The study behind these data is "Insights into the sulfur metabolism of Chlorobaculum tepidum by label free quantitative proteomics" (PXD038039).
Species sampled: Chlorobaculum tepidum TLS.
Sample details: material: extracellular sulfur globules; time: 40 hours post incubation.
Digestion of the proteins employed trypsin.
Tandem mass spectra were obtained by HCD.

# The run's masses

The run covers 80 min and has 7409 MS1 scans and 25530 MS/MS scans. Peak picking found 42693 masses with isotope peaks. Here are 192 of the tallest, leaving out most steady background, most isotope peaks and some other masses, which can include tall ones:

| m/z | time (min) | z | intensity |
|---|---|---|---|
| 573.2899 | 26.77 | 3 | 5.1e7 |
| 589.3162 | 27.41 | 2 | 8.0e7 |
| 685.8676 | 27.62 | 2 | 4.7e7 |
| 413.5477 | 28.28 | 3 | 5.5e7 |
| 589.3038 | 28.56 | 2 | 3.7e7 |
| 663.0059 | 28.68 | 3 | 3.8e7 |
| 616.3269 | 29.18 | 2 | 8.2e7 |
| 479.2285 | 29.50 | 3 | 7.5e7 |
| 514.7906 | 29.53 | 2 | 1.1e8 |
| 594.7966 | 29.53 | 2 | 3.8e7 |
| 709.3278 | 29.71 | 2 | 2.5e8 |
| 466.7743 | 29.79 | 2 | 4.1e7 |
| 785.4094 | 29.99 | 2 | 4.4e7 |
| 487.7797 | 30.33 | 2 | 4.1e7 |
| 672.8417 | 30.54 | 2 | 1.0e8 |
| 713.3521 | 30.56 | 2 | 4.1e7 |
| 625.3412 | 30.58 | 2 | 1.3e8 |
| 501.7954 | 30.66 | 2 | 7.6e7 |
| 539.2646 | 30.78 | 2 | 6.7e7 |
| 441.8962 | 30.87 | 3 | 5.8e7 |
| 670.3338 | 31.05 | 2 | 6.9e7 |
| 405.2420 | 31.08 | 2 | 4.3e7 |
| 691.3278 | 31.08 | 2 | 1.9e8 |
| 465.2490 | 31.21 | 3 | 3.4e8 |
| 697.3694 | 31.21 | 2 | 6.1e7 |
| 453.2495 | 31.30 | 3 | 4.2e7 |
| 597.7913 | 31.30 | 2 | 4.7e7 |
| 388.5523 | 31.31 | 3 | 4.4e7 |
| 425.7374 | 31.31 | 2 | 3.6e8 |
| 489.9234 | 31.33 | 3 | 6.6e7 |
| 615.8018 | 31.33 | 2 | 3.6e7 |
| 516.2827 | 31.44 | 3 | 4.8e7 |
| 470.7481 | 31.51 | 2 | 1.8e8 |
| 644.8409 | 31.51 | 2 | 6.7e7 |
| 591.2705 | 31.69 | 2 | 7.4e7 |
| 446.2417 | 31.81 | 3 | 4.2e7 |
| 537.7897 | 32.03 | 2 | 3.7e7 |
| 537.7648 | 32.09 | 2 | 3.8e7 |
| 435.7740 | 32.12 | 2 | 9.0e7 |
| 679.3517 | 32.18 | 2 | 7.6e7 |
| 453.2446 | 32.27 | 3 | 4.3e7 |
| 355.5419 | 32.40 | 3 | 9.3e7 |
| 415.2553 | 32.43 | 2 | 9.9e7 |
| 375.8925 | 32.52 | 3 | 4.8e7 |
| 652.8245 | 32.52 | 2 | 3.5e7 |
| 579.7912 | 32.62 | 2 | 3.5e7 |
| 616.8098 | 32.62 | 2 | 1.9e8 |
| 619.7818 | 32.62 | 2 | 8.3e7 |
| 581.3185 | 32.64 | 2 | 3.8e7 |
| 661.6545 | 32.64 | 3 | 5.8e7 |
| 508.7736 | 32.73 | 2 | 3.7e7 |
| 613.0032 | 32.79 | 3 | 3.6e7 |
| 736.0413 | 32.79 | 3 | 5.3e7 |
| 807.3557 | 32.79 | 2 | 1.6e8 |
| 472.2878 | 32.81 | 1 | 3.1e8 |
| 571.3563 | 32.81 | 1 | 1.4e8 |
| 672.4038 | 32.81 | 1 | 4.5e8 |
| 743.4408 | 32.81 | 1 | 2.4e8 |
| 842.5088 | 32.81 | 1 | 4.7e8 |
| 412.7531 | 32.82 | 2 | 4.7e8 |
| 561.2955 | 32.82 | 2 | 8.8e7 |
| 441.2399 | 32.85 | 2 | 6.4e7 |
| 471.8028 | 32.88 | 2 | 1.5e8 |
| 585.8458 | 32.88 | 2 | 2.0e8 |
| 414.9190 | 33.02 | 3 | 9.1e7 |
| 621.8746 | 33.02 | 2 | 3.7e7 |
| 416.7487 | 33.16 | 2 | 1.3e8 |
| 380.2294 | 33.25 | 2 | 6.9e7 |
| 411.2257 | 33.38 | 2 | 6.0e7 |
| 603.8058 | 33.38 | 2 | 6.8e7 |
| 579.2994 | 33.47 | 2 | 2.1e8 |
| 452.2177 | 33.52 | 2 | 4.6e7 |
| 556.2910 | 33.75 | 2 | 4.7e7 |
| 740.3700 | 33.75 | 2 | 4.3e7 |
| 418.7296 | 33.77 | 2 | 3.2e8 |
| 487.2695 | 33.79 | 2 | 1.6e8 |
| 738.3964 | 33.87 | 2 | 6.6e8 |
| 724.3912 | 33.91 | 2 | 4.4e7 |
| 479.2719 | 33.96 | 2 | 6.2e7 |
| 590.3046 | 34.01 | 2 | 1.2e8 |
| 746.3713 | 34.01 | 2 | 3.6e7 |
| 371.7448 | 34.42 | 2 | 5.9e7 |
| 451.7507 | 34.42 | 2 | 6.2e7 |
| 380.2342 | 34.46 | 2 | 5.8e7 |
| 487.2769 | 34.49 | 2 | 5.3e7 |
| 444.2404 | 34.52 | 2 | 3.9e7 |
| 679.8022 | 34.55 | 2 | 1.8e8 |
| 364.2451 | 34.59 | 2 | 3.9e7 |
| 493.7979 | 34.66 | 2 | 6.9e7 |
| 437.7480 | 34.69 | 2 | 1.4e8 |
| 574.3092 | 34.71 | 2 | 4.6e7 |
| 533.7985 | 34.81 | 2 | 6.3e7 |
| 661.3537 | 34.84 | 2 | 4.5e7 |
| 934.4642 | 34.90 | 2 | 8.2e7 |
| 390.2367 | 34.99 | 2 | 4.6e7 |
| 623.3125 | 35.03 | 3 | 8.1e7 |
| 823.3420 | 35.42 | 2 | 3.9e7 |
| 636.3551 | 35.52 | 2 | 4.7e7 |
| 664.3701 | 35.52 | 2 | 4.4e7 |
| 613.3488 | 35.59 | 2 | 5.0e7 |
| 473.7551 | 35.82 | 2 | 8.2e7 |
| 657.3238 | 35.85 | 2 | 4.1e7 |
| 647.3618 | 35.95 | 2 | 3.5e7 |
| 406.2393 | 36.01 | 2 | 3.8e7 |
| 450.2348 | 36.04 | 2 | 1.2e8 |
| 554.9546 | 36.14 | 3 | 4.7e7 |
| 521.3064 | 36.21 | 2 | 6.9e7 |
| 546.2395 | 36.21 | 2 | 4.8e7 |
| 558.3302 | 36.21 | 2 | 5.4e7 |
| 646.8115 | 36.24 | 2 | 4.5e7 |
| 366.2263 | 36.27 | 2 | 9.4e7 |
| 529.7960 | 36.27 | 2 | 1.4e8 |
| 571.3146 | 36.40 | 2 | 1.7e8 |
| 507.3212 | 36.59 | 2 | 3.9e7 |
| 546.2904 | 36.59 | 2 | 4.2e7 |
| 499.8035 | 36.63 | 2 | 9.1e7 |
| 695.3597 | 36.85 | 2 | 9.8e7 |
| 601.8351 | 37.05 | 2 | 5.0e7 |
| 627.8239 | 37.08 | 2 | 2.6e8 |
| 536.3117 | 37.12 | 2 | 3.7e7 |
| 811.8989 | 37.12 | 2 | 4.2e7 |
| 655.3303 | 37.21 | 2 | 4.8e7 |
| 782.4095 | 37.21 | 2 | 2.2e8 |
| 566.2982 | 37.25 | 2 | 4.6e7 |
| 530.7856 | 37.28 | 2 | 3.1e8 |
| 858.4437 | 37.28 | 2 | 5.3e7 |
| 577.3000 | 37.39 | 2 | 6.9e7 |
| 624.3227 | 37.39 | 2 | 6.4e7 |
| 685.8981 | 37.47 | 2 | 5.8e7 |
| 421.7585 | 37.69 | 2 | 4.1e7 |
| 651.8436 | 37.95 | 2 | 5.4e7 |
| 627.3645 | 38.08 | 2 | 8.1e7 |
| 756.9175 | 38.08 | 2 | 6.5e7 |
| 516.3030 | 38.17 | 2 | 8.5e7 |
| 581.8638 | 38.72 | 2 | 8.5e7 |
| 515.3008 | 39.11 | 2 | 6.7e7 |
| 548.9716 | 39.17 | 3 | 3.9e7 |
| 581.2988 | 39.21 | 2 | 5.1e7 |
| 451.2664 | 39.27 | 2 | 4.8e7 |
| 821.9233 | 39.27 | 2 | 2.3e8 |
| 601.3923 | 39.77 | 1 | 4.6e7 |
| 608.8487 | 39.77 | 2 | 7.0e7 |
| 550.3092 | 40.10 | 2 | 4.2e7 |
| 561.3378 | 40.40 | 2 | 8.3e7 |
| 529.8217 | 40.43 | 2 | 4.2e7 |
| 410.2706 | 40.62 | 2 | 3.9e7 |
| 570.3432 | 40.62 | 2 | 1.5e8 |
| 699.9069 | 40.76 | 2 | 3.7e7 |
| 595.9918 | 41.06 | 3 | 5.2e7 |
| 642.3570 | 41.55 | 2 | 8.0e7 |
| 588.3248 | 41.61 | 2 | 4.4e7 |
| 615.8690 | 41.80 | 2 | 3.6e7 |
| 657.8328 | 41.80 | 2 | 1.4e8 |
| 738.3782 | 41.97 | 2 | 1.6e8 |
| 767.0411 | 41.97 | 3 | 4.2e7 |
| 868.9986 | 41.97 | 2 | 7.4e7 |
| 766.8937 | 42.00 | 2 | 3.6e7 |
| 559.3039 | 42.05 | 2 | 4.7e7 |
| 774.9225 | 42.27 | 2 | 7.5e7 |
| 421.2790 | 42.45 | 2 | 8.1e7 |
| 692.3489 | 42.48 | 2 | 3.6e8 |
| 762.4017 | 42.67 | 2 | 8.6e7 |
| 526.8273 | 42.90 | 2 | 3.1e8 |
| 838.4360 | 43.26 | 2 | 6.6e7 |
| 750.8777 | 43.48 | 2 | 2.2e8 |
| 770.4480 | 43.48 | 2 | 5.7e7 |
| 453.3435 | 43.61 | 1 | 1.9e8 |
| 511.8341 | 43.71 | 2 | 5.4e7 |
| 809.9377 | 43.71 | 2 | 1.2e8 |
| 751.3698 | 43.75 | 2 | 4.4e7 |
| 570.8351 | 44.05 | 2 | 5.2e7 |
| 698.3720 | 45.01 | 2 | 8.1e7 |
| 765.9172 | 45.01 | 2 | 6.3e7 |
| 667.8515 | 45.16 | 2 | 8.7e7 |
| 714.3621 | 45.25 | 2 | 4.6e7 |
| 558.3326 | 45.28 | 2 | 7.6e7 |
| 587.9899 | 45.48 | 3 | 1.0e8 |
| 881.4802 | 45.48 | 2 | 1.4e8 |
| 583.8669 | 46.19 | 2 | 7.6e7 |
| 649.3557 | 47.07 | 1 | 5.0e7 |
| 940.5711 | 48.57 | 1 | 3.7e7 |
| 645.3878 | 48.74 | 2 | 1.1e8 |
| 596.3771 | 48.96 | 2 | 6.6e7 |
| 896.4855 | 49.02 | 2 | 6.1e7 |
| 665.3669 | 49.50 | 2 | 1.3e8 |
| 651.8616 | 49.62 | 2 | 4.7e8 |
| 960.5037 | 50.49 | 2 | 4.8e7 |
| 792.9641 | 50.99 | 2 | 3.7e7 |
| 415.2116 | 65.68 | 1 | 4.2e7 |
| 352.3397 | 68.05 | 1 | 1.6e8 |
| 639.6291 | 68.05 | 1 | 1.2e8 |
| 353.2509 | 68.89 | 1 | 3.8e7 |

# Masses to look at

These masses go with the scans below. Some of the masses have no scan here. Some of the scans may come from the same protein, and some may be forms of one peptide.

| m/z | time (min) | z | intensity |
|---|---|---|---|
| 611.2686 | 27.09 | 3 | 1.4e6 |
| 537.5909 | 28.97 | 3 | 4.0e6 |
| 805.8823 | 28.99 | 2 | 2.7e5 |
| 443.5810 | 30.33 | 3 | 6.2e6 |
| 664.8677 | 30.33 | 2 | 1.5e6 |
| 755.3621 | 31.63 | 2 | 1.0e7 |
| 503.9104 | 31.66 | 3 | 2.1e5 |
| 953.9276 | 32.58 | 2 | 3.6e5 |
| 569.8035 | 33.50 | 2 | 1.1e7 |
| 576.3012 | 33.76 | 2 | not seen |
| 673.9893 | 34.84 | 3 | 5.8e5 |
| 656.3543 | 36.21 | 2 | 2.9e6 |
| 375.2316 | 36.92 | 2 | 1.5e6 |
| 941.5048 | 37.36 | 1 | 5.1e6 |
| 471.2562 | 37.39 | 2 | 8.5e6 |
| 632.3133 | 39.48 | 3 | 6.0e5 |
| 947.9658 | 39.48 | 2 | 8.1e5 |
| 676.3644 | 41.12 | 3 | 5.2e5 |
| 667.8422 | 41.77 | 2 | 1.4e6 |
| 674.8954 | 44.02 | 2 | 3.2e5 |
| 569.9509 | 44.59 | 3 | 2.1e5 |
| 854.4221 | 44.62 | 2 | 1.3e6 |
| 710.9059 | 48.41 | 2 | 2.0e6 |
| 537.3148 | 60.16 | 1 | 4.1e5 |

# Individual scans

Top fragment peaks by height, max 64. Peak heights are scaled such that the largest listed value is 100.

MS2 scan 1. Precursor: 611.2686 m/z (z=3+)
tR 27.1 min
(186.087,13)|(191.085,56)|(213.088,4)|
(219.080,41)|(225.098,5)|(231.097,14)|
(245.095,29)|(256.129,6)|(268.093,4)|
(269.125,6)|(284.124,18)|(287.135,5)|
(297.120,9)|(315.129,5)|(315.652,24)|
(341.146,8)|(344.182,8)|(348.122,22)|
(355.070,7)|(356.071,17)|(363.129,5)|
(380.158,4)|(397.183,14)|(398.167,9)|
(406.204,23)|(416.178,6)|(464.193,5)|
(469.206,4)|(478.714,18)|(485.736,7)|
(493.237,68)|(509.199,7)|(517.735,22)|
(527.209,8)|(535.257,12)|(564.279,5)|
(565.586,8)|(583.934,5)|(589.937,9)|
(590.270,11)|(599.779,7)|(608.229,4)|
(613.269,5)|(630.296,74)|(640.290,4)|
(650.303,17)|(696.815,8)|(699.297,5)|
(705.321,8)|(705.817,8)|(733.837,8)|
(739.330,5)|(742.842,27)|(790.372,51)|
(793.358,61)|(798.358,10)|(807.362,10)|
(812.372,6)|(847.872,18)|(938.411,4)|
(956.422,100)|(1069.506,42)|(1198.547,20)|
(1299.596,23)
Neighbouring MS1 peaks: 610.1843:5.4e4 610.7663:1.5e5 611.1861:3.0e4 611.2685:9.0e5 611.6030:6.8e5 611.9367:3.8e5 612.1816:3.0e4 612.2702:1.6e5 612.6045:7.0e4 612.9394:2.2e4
Assignment: M[Oxidation]AEGQTEIYYHSGSSR
ID confidence: firm, 99%
From: Chaperone protein HtpG (htpG, Q8KE61)
Peaks accounted for: internal-GQ = 186.087, a2 = 191.085, internal-TE-H2O = 213.088, b2 = 219.080, internal-HS = 225.098, internal-TE = 231.097, internal-GQT-H2O = 269.125, b3-CH4SO = 284.124, internal-GQT = 287.135, internal-EGQ-H2O = 297.120, internal-EGQ = 315.129, y6^2 = 315.652, b4-CH4SO = 341.146, internal-TEI = 344.182, b3 = 348.122, y7^2 = 397.183, y4 = 406.204, internal-EGQT = 416.178, internal-YYH = 464.193, b5-CH4SO = 469.206, y8^2 = 478.714, y5 = 493.237, y9^2 = 535.257, precursor-CH4SO^3 = 589.937, precursor-CH4SO^3 iso1 = 590.270, y10^2 = 599.779, y6-NH3 = 613.269, y6 = 630.296, y11^2 = 650.303, b7-CH4SO = 699.297, y12-H2O^2 = 705.321, y12-NH3^2 = 705.817, y13-H2O^2 = 733.837, y13^2 = 742.842, y7 = 793.358, y14-H2O^2 = 798.358, y14^2 = 807.362, y8-H2O = 938.411, y8 = 956.422, y9 = 1069.506, y10 = 1198.547, y11 = 1299.596

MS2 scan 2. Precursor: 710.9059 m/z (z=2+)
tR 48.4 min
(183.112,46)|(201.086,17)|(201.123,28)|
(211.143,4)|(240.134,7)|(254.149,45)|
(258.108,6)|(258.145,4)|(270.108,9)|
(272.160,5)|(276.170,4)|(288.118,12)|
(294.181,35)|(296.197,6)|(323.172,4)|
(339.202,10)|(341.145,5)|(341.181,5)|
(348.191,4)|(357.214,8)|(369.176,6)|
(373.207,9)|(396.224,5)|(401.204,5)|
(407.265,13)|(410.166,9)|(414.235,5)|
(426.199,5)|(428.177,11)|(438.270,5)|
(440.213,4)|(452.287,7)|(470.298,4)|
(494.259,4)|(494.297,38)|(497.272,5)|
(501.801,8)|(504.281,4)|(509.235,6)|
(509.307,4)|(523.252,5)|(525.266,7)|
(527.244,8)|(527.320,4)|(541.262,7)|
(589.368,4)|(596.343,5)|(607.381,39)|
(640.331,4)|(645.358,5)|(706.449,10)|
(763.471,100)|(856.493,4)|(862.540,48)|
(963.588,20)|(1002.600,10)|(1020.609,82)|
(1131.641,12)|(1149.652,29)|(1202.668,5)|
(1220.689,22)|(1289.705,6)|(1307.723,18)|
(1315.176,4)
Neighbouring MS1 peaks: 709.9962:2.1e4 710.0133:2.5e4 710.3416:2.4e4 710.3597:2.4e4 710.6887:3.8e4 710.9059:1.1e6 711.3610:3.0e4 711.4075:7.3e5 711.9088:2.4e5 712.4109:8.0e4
Assignment: LSAEGTVGVISLFK
ID confidence: firm, 99%
From: Chaperone protein HtpG (htpG, Q8KE61)
Peaks accounted for: b2-H2O = 183.112, internal-AE = 201.086, b2 = 201.123, internal-GTV-H2O = 240.134, b3-H2O = 254.149, internal-AEG = 258.108, internal-GTV = 258.145, internal-SAE-H2O = 270.108, b3 = 272.160, y2-H2O = 276.170, internal-SAE = 288.118, y2 = 294.181, internal-SLF = 348.191, internal-TVGV = 357.214, a4 = 373.207, b4 = 401.204, y3 = 407.265, b5-H2O = 440.213, y4 = 494.297, y10-H2O^2 = 501.801, b6-H2O = 541.262, y5-H2O = 589.368, y5 = 607.381, b7-H2O = 640.331, y13-H2O^2 = 645.358, y6 = 706.449, y7 = 763.471, y8 = 862.540, y9 = 963.588, y10-H2O = 1002.600, y10 = 1020.609, y11-H2O = 1131.641, y11 = 1149.652, y12-H2O = 1202.668, y12 = 1220.689, y13-H2O = 1289.705, y13 = 1307.723

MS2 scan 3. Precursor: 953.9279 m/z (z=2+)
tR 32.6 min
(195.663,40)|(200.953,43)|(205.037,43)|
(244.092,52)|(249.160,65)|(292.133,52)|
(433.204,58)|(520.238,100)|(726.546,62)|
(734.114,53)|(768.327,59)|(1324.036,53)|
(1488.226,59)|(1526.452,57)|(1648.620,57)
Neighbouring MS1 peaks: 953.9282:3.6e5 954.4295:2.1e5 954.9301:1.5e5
Assignment: IYNEM[Oxidation]ATFSSAGVSGKND
ID confidence: tentative, 60%
From: Nicotinate-nucleotide--dimethylbenzimidazole phosphoribosyltransferase (cobT, Q8KDU8), if the peptide is right
Peaks accounted for: a2 = 249.160, y4 = 433.204, b4 = 520.238

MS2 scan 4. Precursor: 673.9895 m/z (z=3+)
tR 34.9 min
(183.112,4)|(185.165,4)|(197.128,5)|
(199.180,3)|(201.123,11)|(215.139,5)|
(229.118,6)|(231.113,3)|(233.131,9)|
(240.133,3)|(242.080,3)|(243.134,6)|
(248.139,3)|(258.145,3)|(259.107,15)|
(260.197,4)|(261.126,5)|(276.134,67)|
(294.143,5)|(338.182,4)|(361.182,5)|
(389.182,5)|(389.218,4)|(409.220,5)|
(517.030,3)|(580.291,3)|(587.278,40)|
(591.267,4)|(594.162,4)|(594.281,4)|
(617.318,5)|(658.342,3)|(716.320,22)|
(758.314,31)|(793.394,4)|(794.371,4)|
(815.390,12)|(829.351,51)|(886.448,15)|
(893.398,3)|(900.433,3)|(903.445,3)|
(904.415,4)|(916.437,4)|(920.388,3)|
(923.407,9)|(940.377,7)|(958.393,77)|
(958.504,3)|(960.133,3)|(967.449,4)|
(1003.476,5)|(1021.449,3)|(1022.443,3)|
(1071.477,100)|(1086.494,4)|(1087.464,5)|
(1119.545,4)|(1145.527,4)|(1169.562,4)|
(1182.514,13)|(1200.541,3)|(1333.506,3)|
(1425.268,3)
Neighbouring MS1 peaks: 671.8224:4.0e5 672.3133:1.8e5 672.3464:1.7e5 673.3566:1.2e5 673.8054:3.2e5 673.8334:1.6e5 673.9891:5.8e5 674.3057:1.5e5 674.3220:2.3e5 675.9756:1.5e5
Assignment: SIEKAEIDMSTVEPEGER
ID confidence: firm, 99%
From: Chaperone protein HtpG (htpG, Q8KE61)
Peaks accounted for: b2-H2O = 183.112, b2 = 201.123, y5^2 = 294.143, y3 = 361.182, y5 = 587.278, b11-H2O^2 = 594.281, b6 = 658.342, y6 = 716.320, y7 = 815.390, b8 = 886.448, y8 = 916.437, y9 = 1003.476

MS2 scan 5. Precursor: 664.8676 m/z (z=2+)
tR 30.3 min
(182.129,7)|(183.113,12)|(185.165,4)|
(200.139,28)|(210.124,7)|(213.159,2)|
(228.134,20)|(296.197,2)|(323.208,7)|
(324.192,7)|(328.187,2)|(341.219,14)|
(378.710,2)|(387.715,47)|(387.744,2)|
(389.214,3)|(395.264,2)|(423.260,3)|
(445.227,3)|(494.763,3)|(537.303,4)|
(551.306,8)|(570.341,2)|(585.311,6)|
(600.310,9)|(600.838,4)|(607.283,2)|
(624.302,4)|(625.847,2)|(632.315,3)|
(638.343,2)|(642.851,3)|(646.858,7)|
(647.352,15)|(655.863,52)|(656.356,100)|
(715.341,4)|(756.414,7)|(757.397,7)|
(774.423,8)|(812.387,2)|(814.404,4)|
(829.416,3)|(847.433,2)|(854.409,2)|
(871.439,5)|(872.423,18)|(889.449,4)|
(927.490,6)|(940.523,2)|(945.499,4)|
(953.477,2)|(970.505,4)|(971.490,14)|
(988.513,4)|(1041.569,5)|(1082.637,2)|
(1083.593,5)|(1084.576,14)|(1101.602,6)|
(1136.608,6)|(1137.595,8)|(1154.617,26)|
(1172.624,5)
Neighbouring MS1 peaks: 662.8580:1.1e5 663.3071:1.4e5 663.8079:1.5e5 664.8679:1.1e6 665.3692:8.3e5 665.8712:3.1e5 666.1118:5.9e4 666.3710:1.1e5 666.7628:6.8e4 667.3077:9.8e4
Assignment: QVLVDTAGRVDR
ID confidence: firm, 99%
From: Large ribosomal subunit protein bL31 (rpmE, Q8KC50)
Peaks accounted for: internal-VL-CO = 185.165, a2 = 200.139, b2-H2O = 210.124, internal-VL = 213.159, b2 = 228.134, b3-H2O = 323.208, b3-NH3 = 324.192, y6-H2O^2 = 328.187, b3 = 341.219, y7-H2O^2 = 378.710, y7^2 = 387.715, y3 = 389.214, b4-NH3 = 423.260, y8^2 = 445.227, y9^2 = 494.763, b5-H2O = 537.303, y10^2 = 551.306, y5-NH3 = 585.311, y11^2 = 600.838, precursor-H2O^2 = 655.863, b6 = 656.356, y7-H2O = 756.414, y7-NH3 = 757.397, y7 = 774.423, y8-H2O = 871.439, y8-NH3 = 872.423, y8 = 889.449, b9 = 940.523, y9-H2O = 970.505, y9-NH3 = 971.490, y9 = 988.513, y10-H2O = 1083.593, y10-NH3 = 1084.576, y10 = 1101.602, b11-H2O = 1136.608, b11-NH3 = 1137.595, b11 = 1154.617

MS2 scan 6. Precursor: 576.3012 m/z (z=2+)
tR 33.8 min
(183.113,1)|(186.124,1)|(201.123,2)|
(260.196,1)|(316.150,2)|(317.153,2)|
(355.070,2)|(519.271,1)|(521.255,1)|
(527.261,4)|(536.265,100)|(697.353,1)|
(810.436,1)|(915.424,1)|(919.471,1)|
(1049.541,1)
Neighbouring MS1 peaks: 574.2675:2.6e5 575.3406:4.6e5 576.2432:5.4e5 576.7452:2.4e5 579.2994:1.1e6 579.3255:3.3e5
Assignment: LDNSLVAYEK
ID confidence: tentative, 60%
From: TPR domain protein (CT1808, Q8KBH9), if the peptide is right
Peaks accounted for: a2 = 201.123

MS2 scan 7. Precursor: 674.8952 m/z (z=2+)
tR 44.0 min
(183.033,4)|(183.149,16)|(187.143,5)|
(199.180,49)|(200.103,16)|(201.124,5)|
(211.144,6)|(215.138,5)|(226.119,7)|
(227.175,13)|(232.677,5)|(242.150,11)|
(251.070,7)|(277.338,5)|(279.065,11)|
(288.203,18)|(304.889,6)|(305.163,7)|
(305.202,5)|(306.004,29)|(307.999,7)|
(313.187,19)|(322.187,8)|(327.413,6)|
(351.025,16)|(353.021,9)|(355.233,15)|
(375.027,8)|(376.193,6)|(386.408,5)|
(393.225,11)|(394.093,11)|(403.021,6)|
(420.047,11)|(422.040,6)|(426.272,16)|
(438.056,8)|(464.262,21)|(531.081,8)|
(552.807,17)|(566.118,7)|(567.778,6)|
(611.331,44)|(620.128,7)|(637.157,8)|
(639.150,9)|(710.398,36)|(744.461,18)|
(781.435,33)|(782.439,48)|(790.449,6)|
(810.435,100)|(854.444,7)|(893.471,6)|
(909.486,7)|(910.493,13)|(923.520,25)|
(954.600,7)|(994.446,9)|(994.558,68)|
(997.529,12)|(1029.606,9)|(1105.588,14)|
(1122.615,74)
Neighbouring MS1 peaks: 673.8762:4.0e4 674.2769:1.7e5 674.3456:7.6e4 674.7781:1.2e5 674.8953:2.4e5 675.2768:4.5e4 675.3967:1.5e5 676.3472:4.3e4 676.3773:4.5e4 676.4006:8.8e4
Assignment: LIDLLRFETTK
ID confidence: tentative, 60%
From: Chaperone protein HtpG (htpG, Q8KE61), if the peptide is right
Peaks accounted for: a2 = 199.180, b2 = 227.175, y9-H2O^2 = 552.807, y6 = 781.435, y9-NH3 = 1105.588, y9 = 1122.615

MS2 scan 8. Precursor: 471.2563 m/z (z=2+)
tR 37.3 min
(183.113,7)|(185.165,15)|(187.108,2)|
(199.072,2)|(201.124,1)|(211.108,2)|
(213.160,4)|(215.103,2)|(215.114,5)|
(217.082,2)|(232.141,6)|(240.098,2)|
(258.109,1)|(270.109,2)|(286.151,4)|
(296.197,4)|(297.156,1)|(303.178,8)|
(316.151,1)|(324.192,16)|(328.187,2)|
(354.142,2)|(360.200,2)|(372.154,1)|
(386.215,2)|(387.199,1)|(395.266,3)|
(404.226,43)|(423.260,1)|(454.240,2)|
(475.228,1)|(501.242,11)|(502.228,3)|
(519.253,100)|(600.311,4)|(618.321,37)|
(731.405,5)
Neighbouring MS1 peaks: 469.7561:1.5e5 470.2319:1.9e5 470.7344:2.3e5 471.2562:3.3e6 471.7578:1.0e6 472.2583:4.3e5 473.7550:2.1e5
Assignment: [Gln->pyro-Glu]-QVLVDTAGR
ID confidence: firm, 99%
From: Large ribosomal subunit protein bL31 (rpmE, Q8KC50)
Peaks accounted for: a2 = 183.113, internal-VL-CO = 185.165, internal-VD-CO = 187.108, internal-DT-H2O = 199.072, b2 = 211.108, internal-VL = 213.160, internal-VD = 215.103, y2-NH3 = 215.114, internal-DT = 217.082, y2 = 232.141, y3-NH3 = 286.151, a3 = 296.197, y3 = 303.178, internal-VDT = 316.151, b3 = 324.192, internal-LVD = 328.187, y4-H2O = 386.215, y4-NH3 = 387.199, a4 = 395.266, y4 = 404.226, b4 = 423.260, y5-H2O = 501.242, y5-NH3 = 502.228, y5 = 519.253, y6-H2O = 600.311, y6 = 618.321, y7 = 731.405

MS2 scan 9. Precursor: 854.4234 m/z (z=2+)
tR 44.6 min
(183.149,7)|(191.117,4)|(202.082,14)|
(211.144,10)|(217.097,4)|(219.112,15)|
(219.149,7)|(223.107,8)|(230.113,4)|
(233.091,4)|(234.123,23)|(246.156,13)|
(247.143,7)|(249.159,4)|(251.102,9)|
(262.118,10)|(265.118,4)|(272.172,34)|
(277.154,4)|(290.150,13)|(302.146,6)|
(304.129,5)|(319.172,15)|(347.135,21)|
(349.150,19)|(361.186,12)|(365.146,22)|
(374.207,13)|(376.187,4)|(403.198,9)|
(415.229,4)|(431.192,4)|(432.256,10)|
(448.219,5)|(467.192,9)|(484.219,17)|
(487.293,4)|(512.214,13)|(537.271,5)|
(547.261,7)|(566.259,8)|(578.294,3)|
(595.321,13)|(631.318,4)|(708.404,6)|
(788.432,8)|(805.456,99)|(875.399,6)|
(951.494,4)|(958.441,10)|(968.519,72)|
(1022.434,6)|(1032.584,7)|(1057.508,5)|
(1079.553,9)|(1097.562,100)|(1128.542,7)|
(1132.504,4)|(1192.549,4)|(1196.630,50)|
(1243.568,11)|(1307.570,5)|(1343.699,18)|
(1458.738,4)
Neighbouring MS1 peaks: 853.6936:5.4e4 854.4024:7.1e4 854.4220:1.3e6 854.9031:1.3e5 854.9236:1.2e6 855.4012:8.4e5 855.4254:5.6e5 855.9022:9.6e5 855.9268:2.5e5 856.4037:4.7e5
Assignment: YSNFVEYPIYIGSR
ID confidence: firm, 99%
From: Chaperone protein HtpG (htpG, Q8KE61)
Peaks accounted for: internal-PI-CO = 183.149, internal-SN = 202.082, internal-PI = 211.144, internal-FV-CO = 219.149, a2 = 223.107, b2-H2O = 233.091, internal-NF-CO = 234.123, internal-FV = 247.143, internal-IY-CO = 249.159, b2 = 251.102, internal-NF = 262.118, internal-IY = 277.154, y3-NH3 = 302.146, y3 = 319.172, b3-H2O = 347.135, internal-SNF = 349.150, internal-NFV = 361.186, b3 = 365.146, internal-YPI = 374.207, internal-FVE = 376.187, y4-NH3 = 415.229, y4 = 432.256, internal-SNFV = 448.219, a4 = 484.219, internal-PIYI = 487.293, b4 = 512.214, internal-YPIY = 537.271, y5-NH3 = 578.294, y5 = 595.321, y6 = 708.404, y7-NH3 = 788.432, y7 = 805.456, y8-NH3 = 951.494, y8 = 968.519, y9-H2O = 1079.553, y9 = 1097.562, y10 = 1196.630, y11 = 1343.699
Likely co-fragmented peptide: FAALDAVM[Oxidation]NVDWDAR [z=2] - b2 = 219.112, y2 = 246.156, b3 = 290.150, y4 = 547.261, y7 = 875.399, y8 = 1022.434, y10 = 1192.549, y11 = 1307.570

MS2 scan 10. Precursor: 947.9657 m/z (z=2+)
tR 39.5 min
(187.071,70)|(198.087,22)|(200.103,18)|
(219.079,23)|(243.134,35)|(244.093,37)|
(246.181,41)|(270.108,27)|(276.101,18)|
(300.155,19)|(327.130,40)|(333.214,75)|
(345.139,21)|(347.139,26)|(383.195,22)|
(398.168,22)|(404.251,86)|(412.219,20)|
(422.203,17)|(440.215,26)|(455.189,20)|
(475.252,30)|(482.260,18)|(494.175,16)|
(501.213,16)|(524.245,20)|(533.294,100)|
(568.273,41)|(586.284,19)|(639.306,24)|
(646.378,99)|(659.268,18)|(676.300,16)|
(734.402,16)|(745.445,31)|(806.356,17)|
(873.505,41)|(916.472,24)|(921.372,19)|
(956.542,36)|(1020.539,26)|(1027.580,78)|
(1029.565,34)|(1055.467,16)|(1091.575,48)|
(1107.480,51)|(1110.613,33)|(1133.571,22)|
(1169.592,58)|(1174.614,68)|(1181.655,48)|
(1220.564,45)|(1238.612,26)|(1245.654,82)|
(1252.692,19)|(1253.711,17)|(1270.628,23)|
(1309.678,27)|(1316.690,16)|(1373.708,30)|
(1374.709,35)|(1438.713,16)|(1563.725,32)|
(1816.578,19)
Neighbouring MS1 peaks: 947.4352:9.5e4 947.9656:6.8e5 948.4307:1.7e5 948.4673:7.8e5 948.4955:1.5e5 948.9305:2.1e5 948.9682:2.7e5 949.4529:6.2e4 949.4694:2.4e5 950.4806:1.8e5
Assignment: LGEGTGAAM[Oxidation]AM[Oxidation]QVIEASVK
ID confidence: firm, 99%
From: Nicotinate-nucleotide--dimethylbenzimidazole phosphoribosyltransferase (cobT, Q8KDU8)
Peaks accounted for: internal-GAA = 200.103, internal-GEG = 244.093, y2 = 246.181, b3 = 300.155, y3 = 333.214, internal-GEGT = 345.139, internal-AM[Oxidation]Q = 347.139, y4 = 404.251, b5-H2O = 440.215, internal-M[Oxidation]AM[Oxidation]Q = 494.175, y5 = 533.294, b7-H2O = 568.273, b7 = 586.284, b8-H2O = 639.306, y6 = 646.378, y7 = 745.445, y8 = 873.505, y9-CH4SO = 956.542, y9 = 1020.539, y10-CH4SO = 1027.580, y10 = 1091.575, y11-CH4SO = 1174.614, y11 = 1238.612, y12-CH4SO = 1245.654, y13-CH4SO = 1316.690, y14-CH4SO = 1373.708, y14-CH4SO iso1 = 1374.709
Likely co-fragmented peptide: GEFENVLSVDSEDGEAAK [z=2] - b2 = 187.071, y5 = 475.252, y8 = 806.356, y11 = 1107.480, y12 = 1220.564

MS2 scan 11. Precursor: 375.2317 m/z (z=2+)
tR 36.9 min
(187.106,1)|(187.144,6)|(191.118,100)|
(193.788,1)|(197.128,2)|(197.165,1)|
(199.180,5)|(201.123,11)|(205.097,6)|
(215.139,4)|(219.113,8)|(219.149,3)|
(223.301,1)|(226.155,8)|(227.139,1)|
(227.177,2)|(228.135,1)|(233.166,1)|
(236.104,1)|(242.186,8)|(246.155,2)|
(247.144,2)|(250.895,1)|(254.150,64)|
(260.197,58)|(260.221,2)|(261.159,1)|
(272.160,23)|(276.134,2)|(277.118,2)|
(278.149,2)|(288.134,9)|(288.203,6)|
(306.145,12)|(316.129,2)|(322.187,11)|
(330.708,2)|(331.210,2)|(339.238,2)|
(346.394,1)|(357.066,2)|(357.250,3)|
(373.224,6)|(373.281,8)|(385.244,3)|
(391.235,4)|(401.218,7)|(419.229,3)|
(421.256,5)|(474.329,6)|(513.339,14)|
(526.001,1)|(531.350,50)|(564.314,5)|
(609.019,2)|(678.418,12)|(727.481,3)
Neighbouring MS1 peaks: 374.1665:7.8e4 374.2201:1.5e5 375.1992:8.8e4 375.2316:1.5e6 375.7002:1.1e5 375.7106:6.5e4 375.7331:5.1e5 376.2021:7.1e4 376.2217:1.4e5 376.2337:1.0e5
Assignment: AFGTILK
ID confidence: firm, 99%
From: Chaperone protein HtpG (htpG, Q8KE61)
Peaks accounted for: internal-TI-CO = 187.144, a2 = 191.118, internal-TI-H2O = 197.128, internal-IL-CO = 199.180, internal-FG = 205.097, internal-TI = 215.139, b2 = 219.113, internal-IL = 227.177, y2-H2O = 242.186, internal-GTI-H2O = 254.150, y2 = 260.197, internal-GTI = 272.160, b3 = 276.134, internal-FGT-H2O = 288.134, internal-FGT = 306.145, y6-H2O^2 = 330.708, y3 = 373.281, internal-GTIL = 385.244, internal-FGTI = 419.229, y4 = 474.329, y5-H2O = 513.339, y5 = 531.350, y6 = 678.418

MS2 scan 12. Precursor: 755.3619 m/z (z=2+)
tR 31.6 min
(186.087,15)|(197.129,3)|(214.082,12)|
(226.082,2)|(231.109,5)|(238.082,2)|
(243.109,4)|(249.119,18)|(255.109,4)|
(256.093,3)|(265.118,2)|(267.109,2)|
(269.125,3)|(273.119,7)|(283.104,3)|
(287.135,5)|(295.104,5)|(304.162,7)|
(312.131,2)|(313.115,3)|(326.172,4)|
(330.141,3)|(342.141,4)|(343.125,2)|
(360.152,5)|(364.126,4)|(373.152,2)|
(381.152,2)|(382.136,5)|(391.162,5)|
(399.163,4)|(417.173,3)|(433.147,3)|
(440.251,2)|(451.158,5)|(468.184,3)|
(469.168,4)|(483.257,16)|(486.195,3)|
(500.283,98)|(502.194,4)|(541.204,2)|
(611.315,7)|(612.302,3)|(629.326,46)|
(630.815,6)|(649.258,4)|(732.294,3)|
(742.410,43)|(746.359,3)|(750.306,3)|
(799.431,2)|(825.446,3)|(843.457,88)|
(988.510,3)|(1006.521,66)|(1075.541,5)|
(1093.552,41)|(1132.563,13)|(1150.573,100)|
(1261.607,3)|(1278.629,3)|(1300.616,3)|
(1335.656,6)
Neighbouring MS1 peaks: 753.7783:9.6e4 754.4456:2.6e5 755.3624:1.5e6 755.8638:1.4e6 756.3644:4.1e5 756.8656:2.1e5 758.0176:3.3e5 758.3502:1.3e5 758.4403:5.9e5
Assignment: SSGQGSYTIEPVER
ID confidence: firm, 99%
From: Chaperone protein HtpG (htpG, Q8KE61)
Peaks accounted for: internal-GQ = 186.087, internal-PV = 197.129, b3-H2O = 214.082, internal-GQG = 243.109, internal-SGQ-H2O = 255.109, internal-YT = 265.118, internal-SGQ = 273.119, y2-NH3 = 287.135, y2 = 304.162, internal-EPV = 326.172, internal-SGQG = 330.141, b4-H2O = 342.141, b4-NH3 = 343.125, b4 = 360.152, b5-H2O = 399.163, b5 = 417.173, y4-NH3 = 483.257, b6-H2O = 486.195, y4 = 500.283, y5-H2O = 611.315, y5-NH3 = 612.302, y5 = 629.326, y11-H2O^2 = 630.815, b7-H2O = 649.258, y6 = 742.410, precursor-H2O^2 = 746.359, b8-H2O = 750.306, y7-H2O = 825.446, y7 = 843.457, y8-H2O = 988.510, y8 = 1006.521, y9-H2O = 1075.541, y9 = 1093.552, y10-H2O = 1132.563, y10 = 1150.573, y11-NH3 = 1261.607, y11 = 1278.629, y12 = 1335.656

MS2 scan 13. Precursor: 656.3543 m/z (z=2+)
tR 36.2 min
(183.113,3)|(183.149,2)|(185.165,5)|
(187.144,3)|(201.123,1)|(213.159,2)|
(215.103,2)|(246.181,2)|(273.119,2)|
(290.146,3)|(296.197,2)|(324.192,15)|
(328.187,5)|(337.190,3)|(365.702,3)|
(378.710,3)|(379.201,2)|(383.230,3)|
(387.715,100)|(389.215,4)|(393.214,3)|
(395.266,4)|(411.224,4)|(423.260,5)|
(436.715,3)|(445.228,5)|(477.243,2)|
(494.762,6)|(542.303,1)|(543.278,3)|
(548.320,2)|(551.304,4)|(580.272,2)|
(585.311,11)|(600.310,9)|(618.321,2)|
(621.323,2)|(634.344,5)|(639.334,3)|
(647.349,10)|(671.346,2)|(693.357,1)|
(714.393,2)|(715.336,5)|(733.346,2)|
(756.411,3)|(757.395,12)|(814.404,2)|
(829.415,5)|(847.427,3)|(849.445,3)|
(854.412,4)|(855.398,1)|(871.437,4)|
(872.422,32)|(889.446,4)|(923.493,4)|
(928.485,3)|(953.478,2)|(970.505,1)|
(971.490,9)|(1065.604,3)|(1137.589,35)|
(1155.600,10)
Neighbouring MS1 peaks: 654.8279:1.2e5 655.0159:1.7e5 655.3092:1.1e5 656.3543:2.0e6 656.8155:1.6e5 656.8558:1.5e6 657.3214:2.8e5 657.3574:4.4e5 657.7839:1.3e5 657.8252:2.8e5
Relative to scan 5, this peptide measures about 17.03 Da lighter. Recurring here: scan 5's y3, y7^2, y8, y8^2, y9^2 and y10^2. Shifted by that mass: that scan's b3 to 324.192, b6 to 639.334, b9 to 923.493, b11 to 1137.589.
Assignment: [Gln->pyro-Glu]-QVLVDTAGRVDR
ID confidence: firm, 99%
From: Large ribosomal subunit protein bL31 (rpmE, Q8KC50)
Peaks accounted for: a2 = 183.113, internal-VL-CO = 185.165, internal-VL = 213.159, internal-VD = 215.103, y2-NH3 = 273.119, y2 = 290.146, a3 = 296.197, b3 = 324.192, y6-H2O^2 = 328.187, y6^2 = 337.190, y7-H2O^2 = 378.710, y7-NH3^2 = 379.201, y7^2 = 387.715, y3 = 389.215, a4 = 395.266, b4 = 423.260, y8-NH3^2 = 436.715, y8^2 = 445.228, y9^2 = 494.762, y10-H2O^2 = 542.303, y10^2 = 551.304, y5-NH3 = 585.311, b6-H2O = 621.323, b6 = 639.334, precursor-H2O^2 = 647.349, y7-H2O = 756.411, y7-NH3 = 757.395, y8-H2O = 871.437, y8-NH3 = 872.422, y8 = 889.446, b9 = 923.493, y9-H2O = 970.505, y9-NH3 = 971.490, b11 = 1137.589

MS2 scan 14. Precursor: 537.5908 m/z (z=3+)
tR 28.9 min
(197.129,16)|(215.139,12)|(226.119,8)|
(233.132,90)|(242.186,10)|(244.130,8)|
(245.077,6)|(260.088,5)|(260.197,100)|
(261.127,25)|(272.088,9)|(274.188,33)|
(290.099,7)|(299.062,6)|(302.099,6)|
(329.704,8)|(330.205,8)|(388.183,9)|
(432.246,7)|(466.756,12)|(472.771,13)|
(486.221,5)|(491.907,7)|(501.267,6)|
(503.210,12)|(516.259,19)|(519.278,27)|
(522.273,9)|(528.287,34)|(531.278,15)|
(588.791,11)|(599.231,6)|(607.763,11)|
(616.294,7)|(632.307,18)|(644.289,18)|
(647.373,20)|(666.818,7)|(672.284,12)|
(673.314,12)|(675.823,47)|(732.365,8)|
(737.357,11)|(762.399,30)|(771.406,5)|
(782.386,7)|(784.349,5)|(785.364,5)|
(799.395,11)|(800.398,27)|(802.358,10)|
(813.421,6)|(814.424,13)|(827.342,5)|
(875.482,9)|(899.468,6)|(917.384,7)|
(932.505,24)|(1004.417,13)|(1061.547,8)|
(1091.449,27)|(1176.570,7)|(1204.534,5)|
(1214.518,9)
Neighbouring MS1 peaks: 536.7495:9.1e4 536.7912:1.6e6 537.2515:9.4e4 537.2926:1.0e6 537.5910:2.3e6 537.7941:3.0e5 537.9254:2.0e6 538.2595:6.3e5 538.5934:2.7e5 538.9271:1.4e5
Assignment: M[Oxidation]LSSDEGLDKSGDLK
ID confidence: firm, 99%
From: Chaperone protein HtpG (htpG, Q8KE61)
Peaks accounted for: b2-CH4SO = 197.129, a2 = 233.132, y2-H2O = 242.186, internal-DK = 244.130, internal-DE = 245.077, internal-SGD = 260.088, y2 = 260.197, b2 = 261.127, internal-SSD-H2O = 272.088, internal-SSD = 290.099, internal-DEG = 302.099, internal-DKSG = 388.183, y4 = 432.246, y9^2 = 466.756, b5-CH4SO = 486.221, y5-H2O = 501.267, precursor-CH4SO^3 = 516.259, y5 = 519.278, y10-H2O^2 = 522.273, y10^2 = 531.278, y11^2 = 588.791, y12^2 = 632.307, y6 = 647.373, y13-H2O^2 = 666.818, b7-CH4SO = 672.284, y13^2 = 675.823, y14^2 = 732.365, y7 = 762.399, b8-CH4SO = 785.364, y8 = 875.482, y9 = 932.505, y10 = 1061.547, y11 = 1176.570

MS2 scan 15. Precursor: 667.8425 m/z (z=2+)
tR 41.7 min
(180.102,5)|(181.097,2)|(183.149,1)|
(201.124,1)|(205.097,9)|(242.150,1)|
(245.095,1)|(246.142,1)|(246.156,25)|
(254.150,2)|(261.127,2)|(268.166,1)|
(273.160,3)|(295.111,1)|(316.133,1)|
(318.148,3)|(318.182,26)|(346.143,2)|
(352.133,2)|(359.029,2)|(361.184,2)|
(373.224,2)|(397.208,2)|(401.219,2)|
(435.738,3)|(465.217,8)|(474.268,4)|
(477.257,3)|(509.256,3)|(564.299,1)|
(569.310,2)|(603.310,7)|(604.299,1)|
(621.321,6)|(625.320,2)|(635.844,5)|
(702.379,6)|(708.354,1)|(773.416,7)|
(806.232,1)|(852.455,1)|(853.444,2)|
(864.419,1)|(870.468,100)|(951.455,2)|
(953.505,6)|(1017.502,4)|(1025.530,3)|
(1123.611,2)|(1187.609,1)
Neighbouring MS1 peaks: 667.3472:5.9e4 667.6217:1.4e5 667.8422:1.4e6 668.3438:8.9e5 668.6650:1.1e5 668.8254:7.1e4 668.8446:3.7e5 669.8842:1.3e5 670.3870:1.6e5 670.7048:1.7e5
Assignment: FGLM[Oxidation]PAVELDAR
ID confidence: firm, 99%
From: Cytochrome c, putative (CT1734, Q8KBQ1)
Peaks accounted for: b2 = 205.097, internal-M[Oxidation]P = 245.095, y2 = 246.156, internal-LM[Oxidation] = 261.127, internal-PAV = 268.166, internal-M[Oxidation]PA = 316.133, internal-GLM[Oxidation] = 318.148, b3 = 318.182, y3 = 361.184, internal-PAVE = 397.208, b4-CH4SO = 401.219, y8^2 = 435.738, b4 = 465.217, y4 = 474.268, y9-CH4SO^2 = 477.257, y9^2 = 509.256, b6-CH4SO = 569.310, y5 = 603.310, internal-PAVELD = 625.320, precursor-CH4SO^2 = 635.844, y6 = 702.379, y7 = 773.416, y8-H2O = 852.455, y8-NH3 = 853.444, y8 = 870.468, y9-CH4SO = 953.505, y9 = 1017.502, b10-CH4SO = 1025.530, y11-CH4SO = 1123.611, y11 = 1187.609

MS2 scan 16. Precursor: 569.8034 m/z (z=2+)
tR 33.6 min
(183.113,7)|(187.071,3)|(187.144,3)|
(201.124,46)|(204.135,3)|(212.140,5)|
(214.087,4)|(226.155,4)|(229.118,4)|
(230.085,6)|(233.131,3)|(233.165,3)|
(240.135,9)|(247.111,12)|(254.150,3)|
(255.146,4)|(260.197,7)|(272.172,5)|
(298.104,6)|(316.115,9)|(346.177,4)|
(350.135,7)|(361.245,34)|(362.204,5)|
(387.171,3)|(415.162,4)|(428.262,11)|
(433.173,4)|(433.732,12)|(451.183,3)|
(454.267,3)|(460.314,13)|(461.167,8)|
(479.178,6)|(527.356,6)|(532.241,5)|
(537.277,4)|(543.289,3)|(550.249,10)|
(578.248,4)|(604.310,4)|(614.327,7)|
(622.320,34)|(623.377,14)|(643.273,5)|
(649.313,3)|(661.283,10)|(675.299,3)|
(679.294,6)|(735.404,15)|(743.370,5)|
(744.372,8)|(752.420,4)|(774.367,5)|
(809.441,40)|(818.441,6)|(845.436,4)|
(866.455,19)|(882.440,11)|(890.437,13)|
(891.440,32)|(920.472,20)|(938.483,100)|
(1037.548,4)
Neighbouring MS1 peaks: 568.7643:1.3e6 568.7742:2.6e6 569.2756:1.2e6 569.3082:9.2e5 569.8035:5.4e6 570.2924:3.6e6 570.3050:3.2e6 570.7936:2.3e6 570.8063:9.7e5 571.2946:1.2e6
Assignment: TVEGEYVTLK
ID confidence: firm, 99%
From: Chaperone protein HtpG (htpG, Q8KE61)
Peaks accounted for: b2-H2O = 183.113, internal-EG = 187.071, b2 = 201.124, internal-VE = 229.118, y2 = 260.197, internal-EGE-H2O = 298.104, internal-EGE = 316.115, internal-GEY = 350.135, y3 = 361.245, y4 = 460.314, internal-EGEY = 479.178, y5 = 623.377, b6-H2O = 661.283, b6 = 679.294, y6 = 752.420, y7 = 809.441, y8-H2O = 920.472, y8 = 938.483, y9 = 1037.548
Likely co-fragmented peptide: VM[Oxidation]FEADGVPR [z=2] - b2 = 247.111, y2 = 272.172, y4 = 428.262, y5 = 543.289, y6 = 614.327, y7 = 743.370, y8 = 890.437

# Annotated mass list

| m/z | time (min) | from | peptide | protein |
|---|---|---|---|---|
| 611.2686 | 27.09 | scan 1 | M[Oxidation]AEGQTEIYYHSGSSR | htpG |
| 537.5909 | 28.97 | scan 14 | M[Oxidation]LSSDEGLDKSGDLK | htpG |
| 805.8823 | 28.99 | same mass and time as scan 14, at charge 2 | M[Oxidation]LSSDEGLDKSGDLK | htpG |
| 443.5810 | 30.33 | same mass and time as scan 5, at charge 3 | QVLVDTAGRVDR | rpmE |
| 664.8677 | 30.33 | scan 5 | QVLVDTAGRVDR | rpmE |
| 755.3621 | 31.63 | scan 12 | SSGQGSYTIEPVER | htpG |
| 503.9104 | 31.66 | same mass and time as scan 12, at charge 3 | SSGQGSYTIEPVER | htpG |
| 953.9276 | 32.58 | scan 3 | IYNEM[Oxidation]ATFSSAGVSGKND (uncertain) | cobT, if the peptide is right |
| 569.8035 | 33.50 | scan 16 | TVEGEYVTLK | htpG |
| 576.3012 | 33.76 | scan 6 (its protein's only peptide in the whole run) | LDNSLVAYEK (uncertain) | TPR domain protein (Q8KBH9), if the peptide is right (rests on one peptide) |
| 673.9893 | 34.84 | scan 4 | SIEKAEIDMSTVEPEGER | htpG |
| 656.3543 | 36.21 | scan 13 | [Gln->pyro-Glu]-QVLVDTAGRVDR | rpmE |
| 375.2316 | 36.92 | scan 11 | AFGTILK | htpG |
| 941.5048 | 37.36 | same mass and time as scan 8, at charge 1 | [Gln->pyro-Glu]-QVLVDTAGR | rpmE |
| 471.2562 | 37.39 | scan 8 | [Gln->pyro-Glu]-QVLVDTAGR | rpmE |
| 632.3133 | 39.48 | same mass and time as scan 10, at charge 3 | LGEGTGAAM[Oxidation]AM[Oxidation]QVIEASVK | cobT |
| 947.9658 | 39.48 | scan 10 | LGEGTGAAM[Oxidation]AM[Oxidation]QVIEASVK | cobT |
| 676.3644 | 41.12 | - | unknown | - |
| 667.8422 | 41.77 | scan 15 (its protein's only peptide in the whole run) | FGLM[Oxidation]PAVELDAR | Cytochrome c, putative (Q8KBQ1) (rests on one peptide) |
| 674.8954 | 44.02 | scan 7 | LIDLLRFETTK (uncertain) | htpG, if the peptide is right |
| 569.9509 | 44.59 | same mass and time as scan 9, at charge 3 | YSNFVEYPIYIGSR | htpG |
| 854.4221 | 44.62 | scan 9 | YSNFVEYPIYIGSR | htpG |
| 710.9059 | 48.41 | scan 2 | LSAEGTVGVISLFK | htpG |
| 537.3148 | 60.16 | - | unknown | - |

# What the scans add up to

- Scans 1, 2, 4, 9, 11, 12, 14 and 16: 8 peptides of Chaperone protein HtpG (htpG, Q8KE61). These scans cover residues 55-69, 164-177, 208-221, 376-382, 406-415, 421-436 and 480-511 of its 629 residues. Scan 7 may belong here too.
- Scans 5, 8 and 13: 2 peptides of Large ribosomal subunit protein bL31 (rpmE, Q8KC50). These scans cover residues 49-60 of its 75 residues.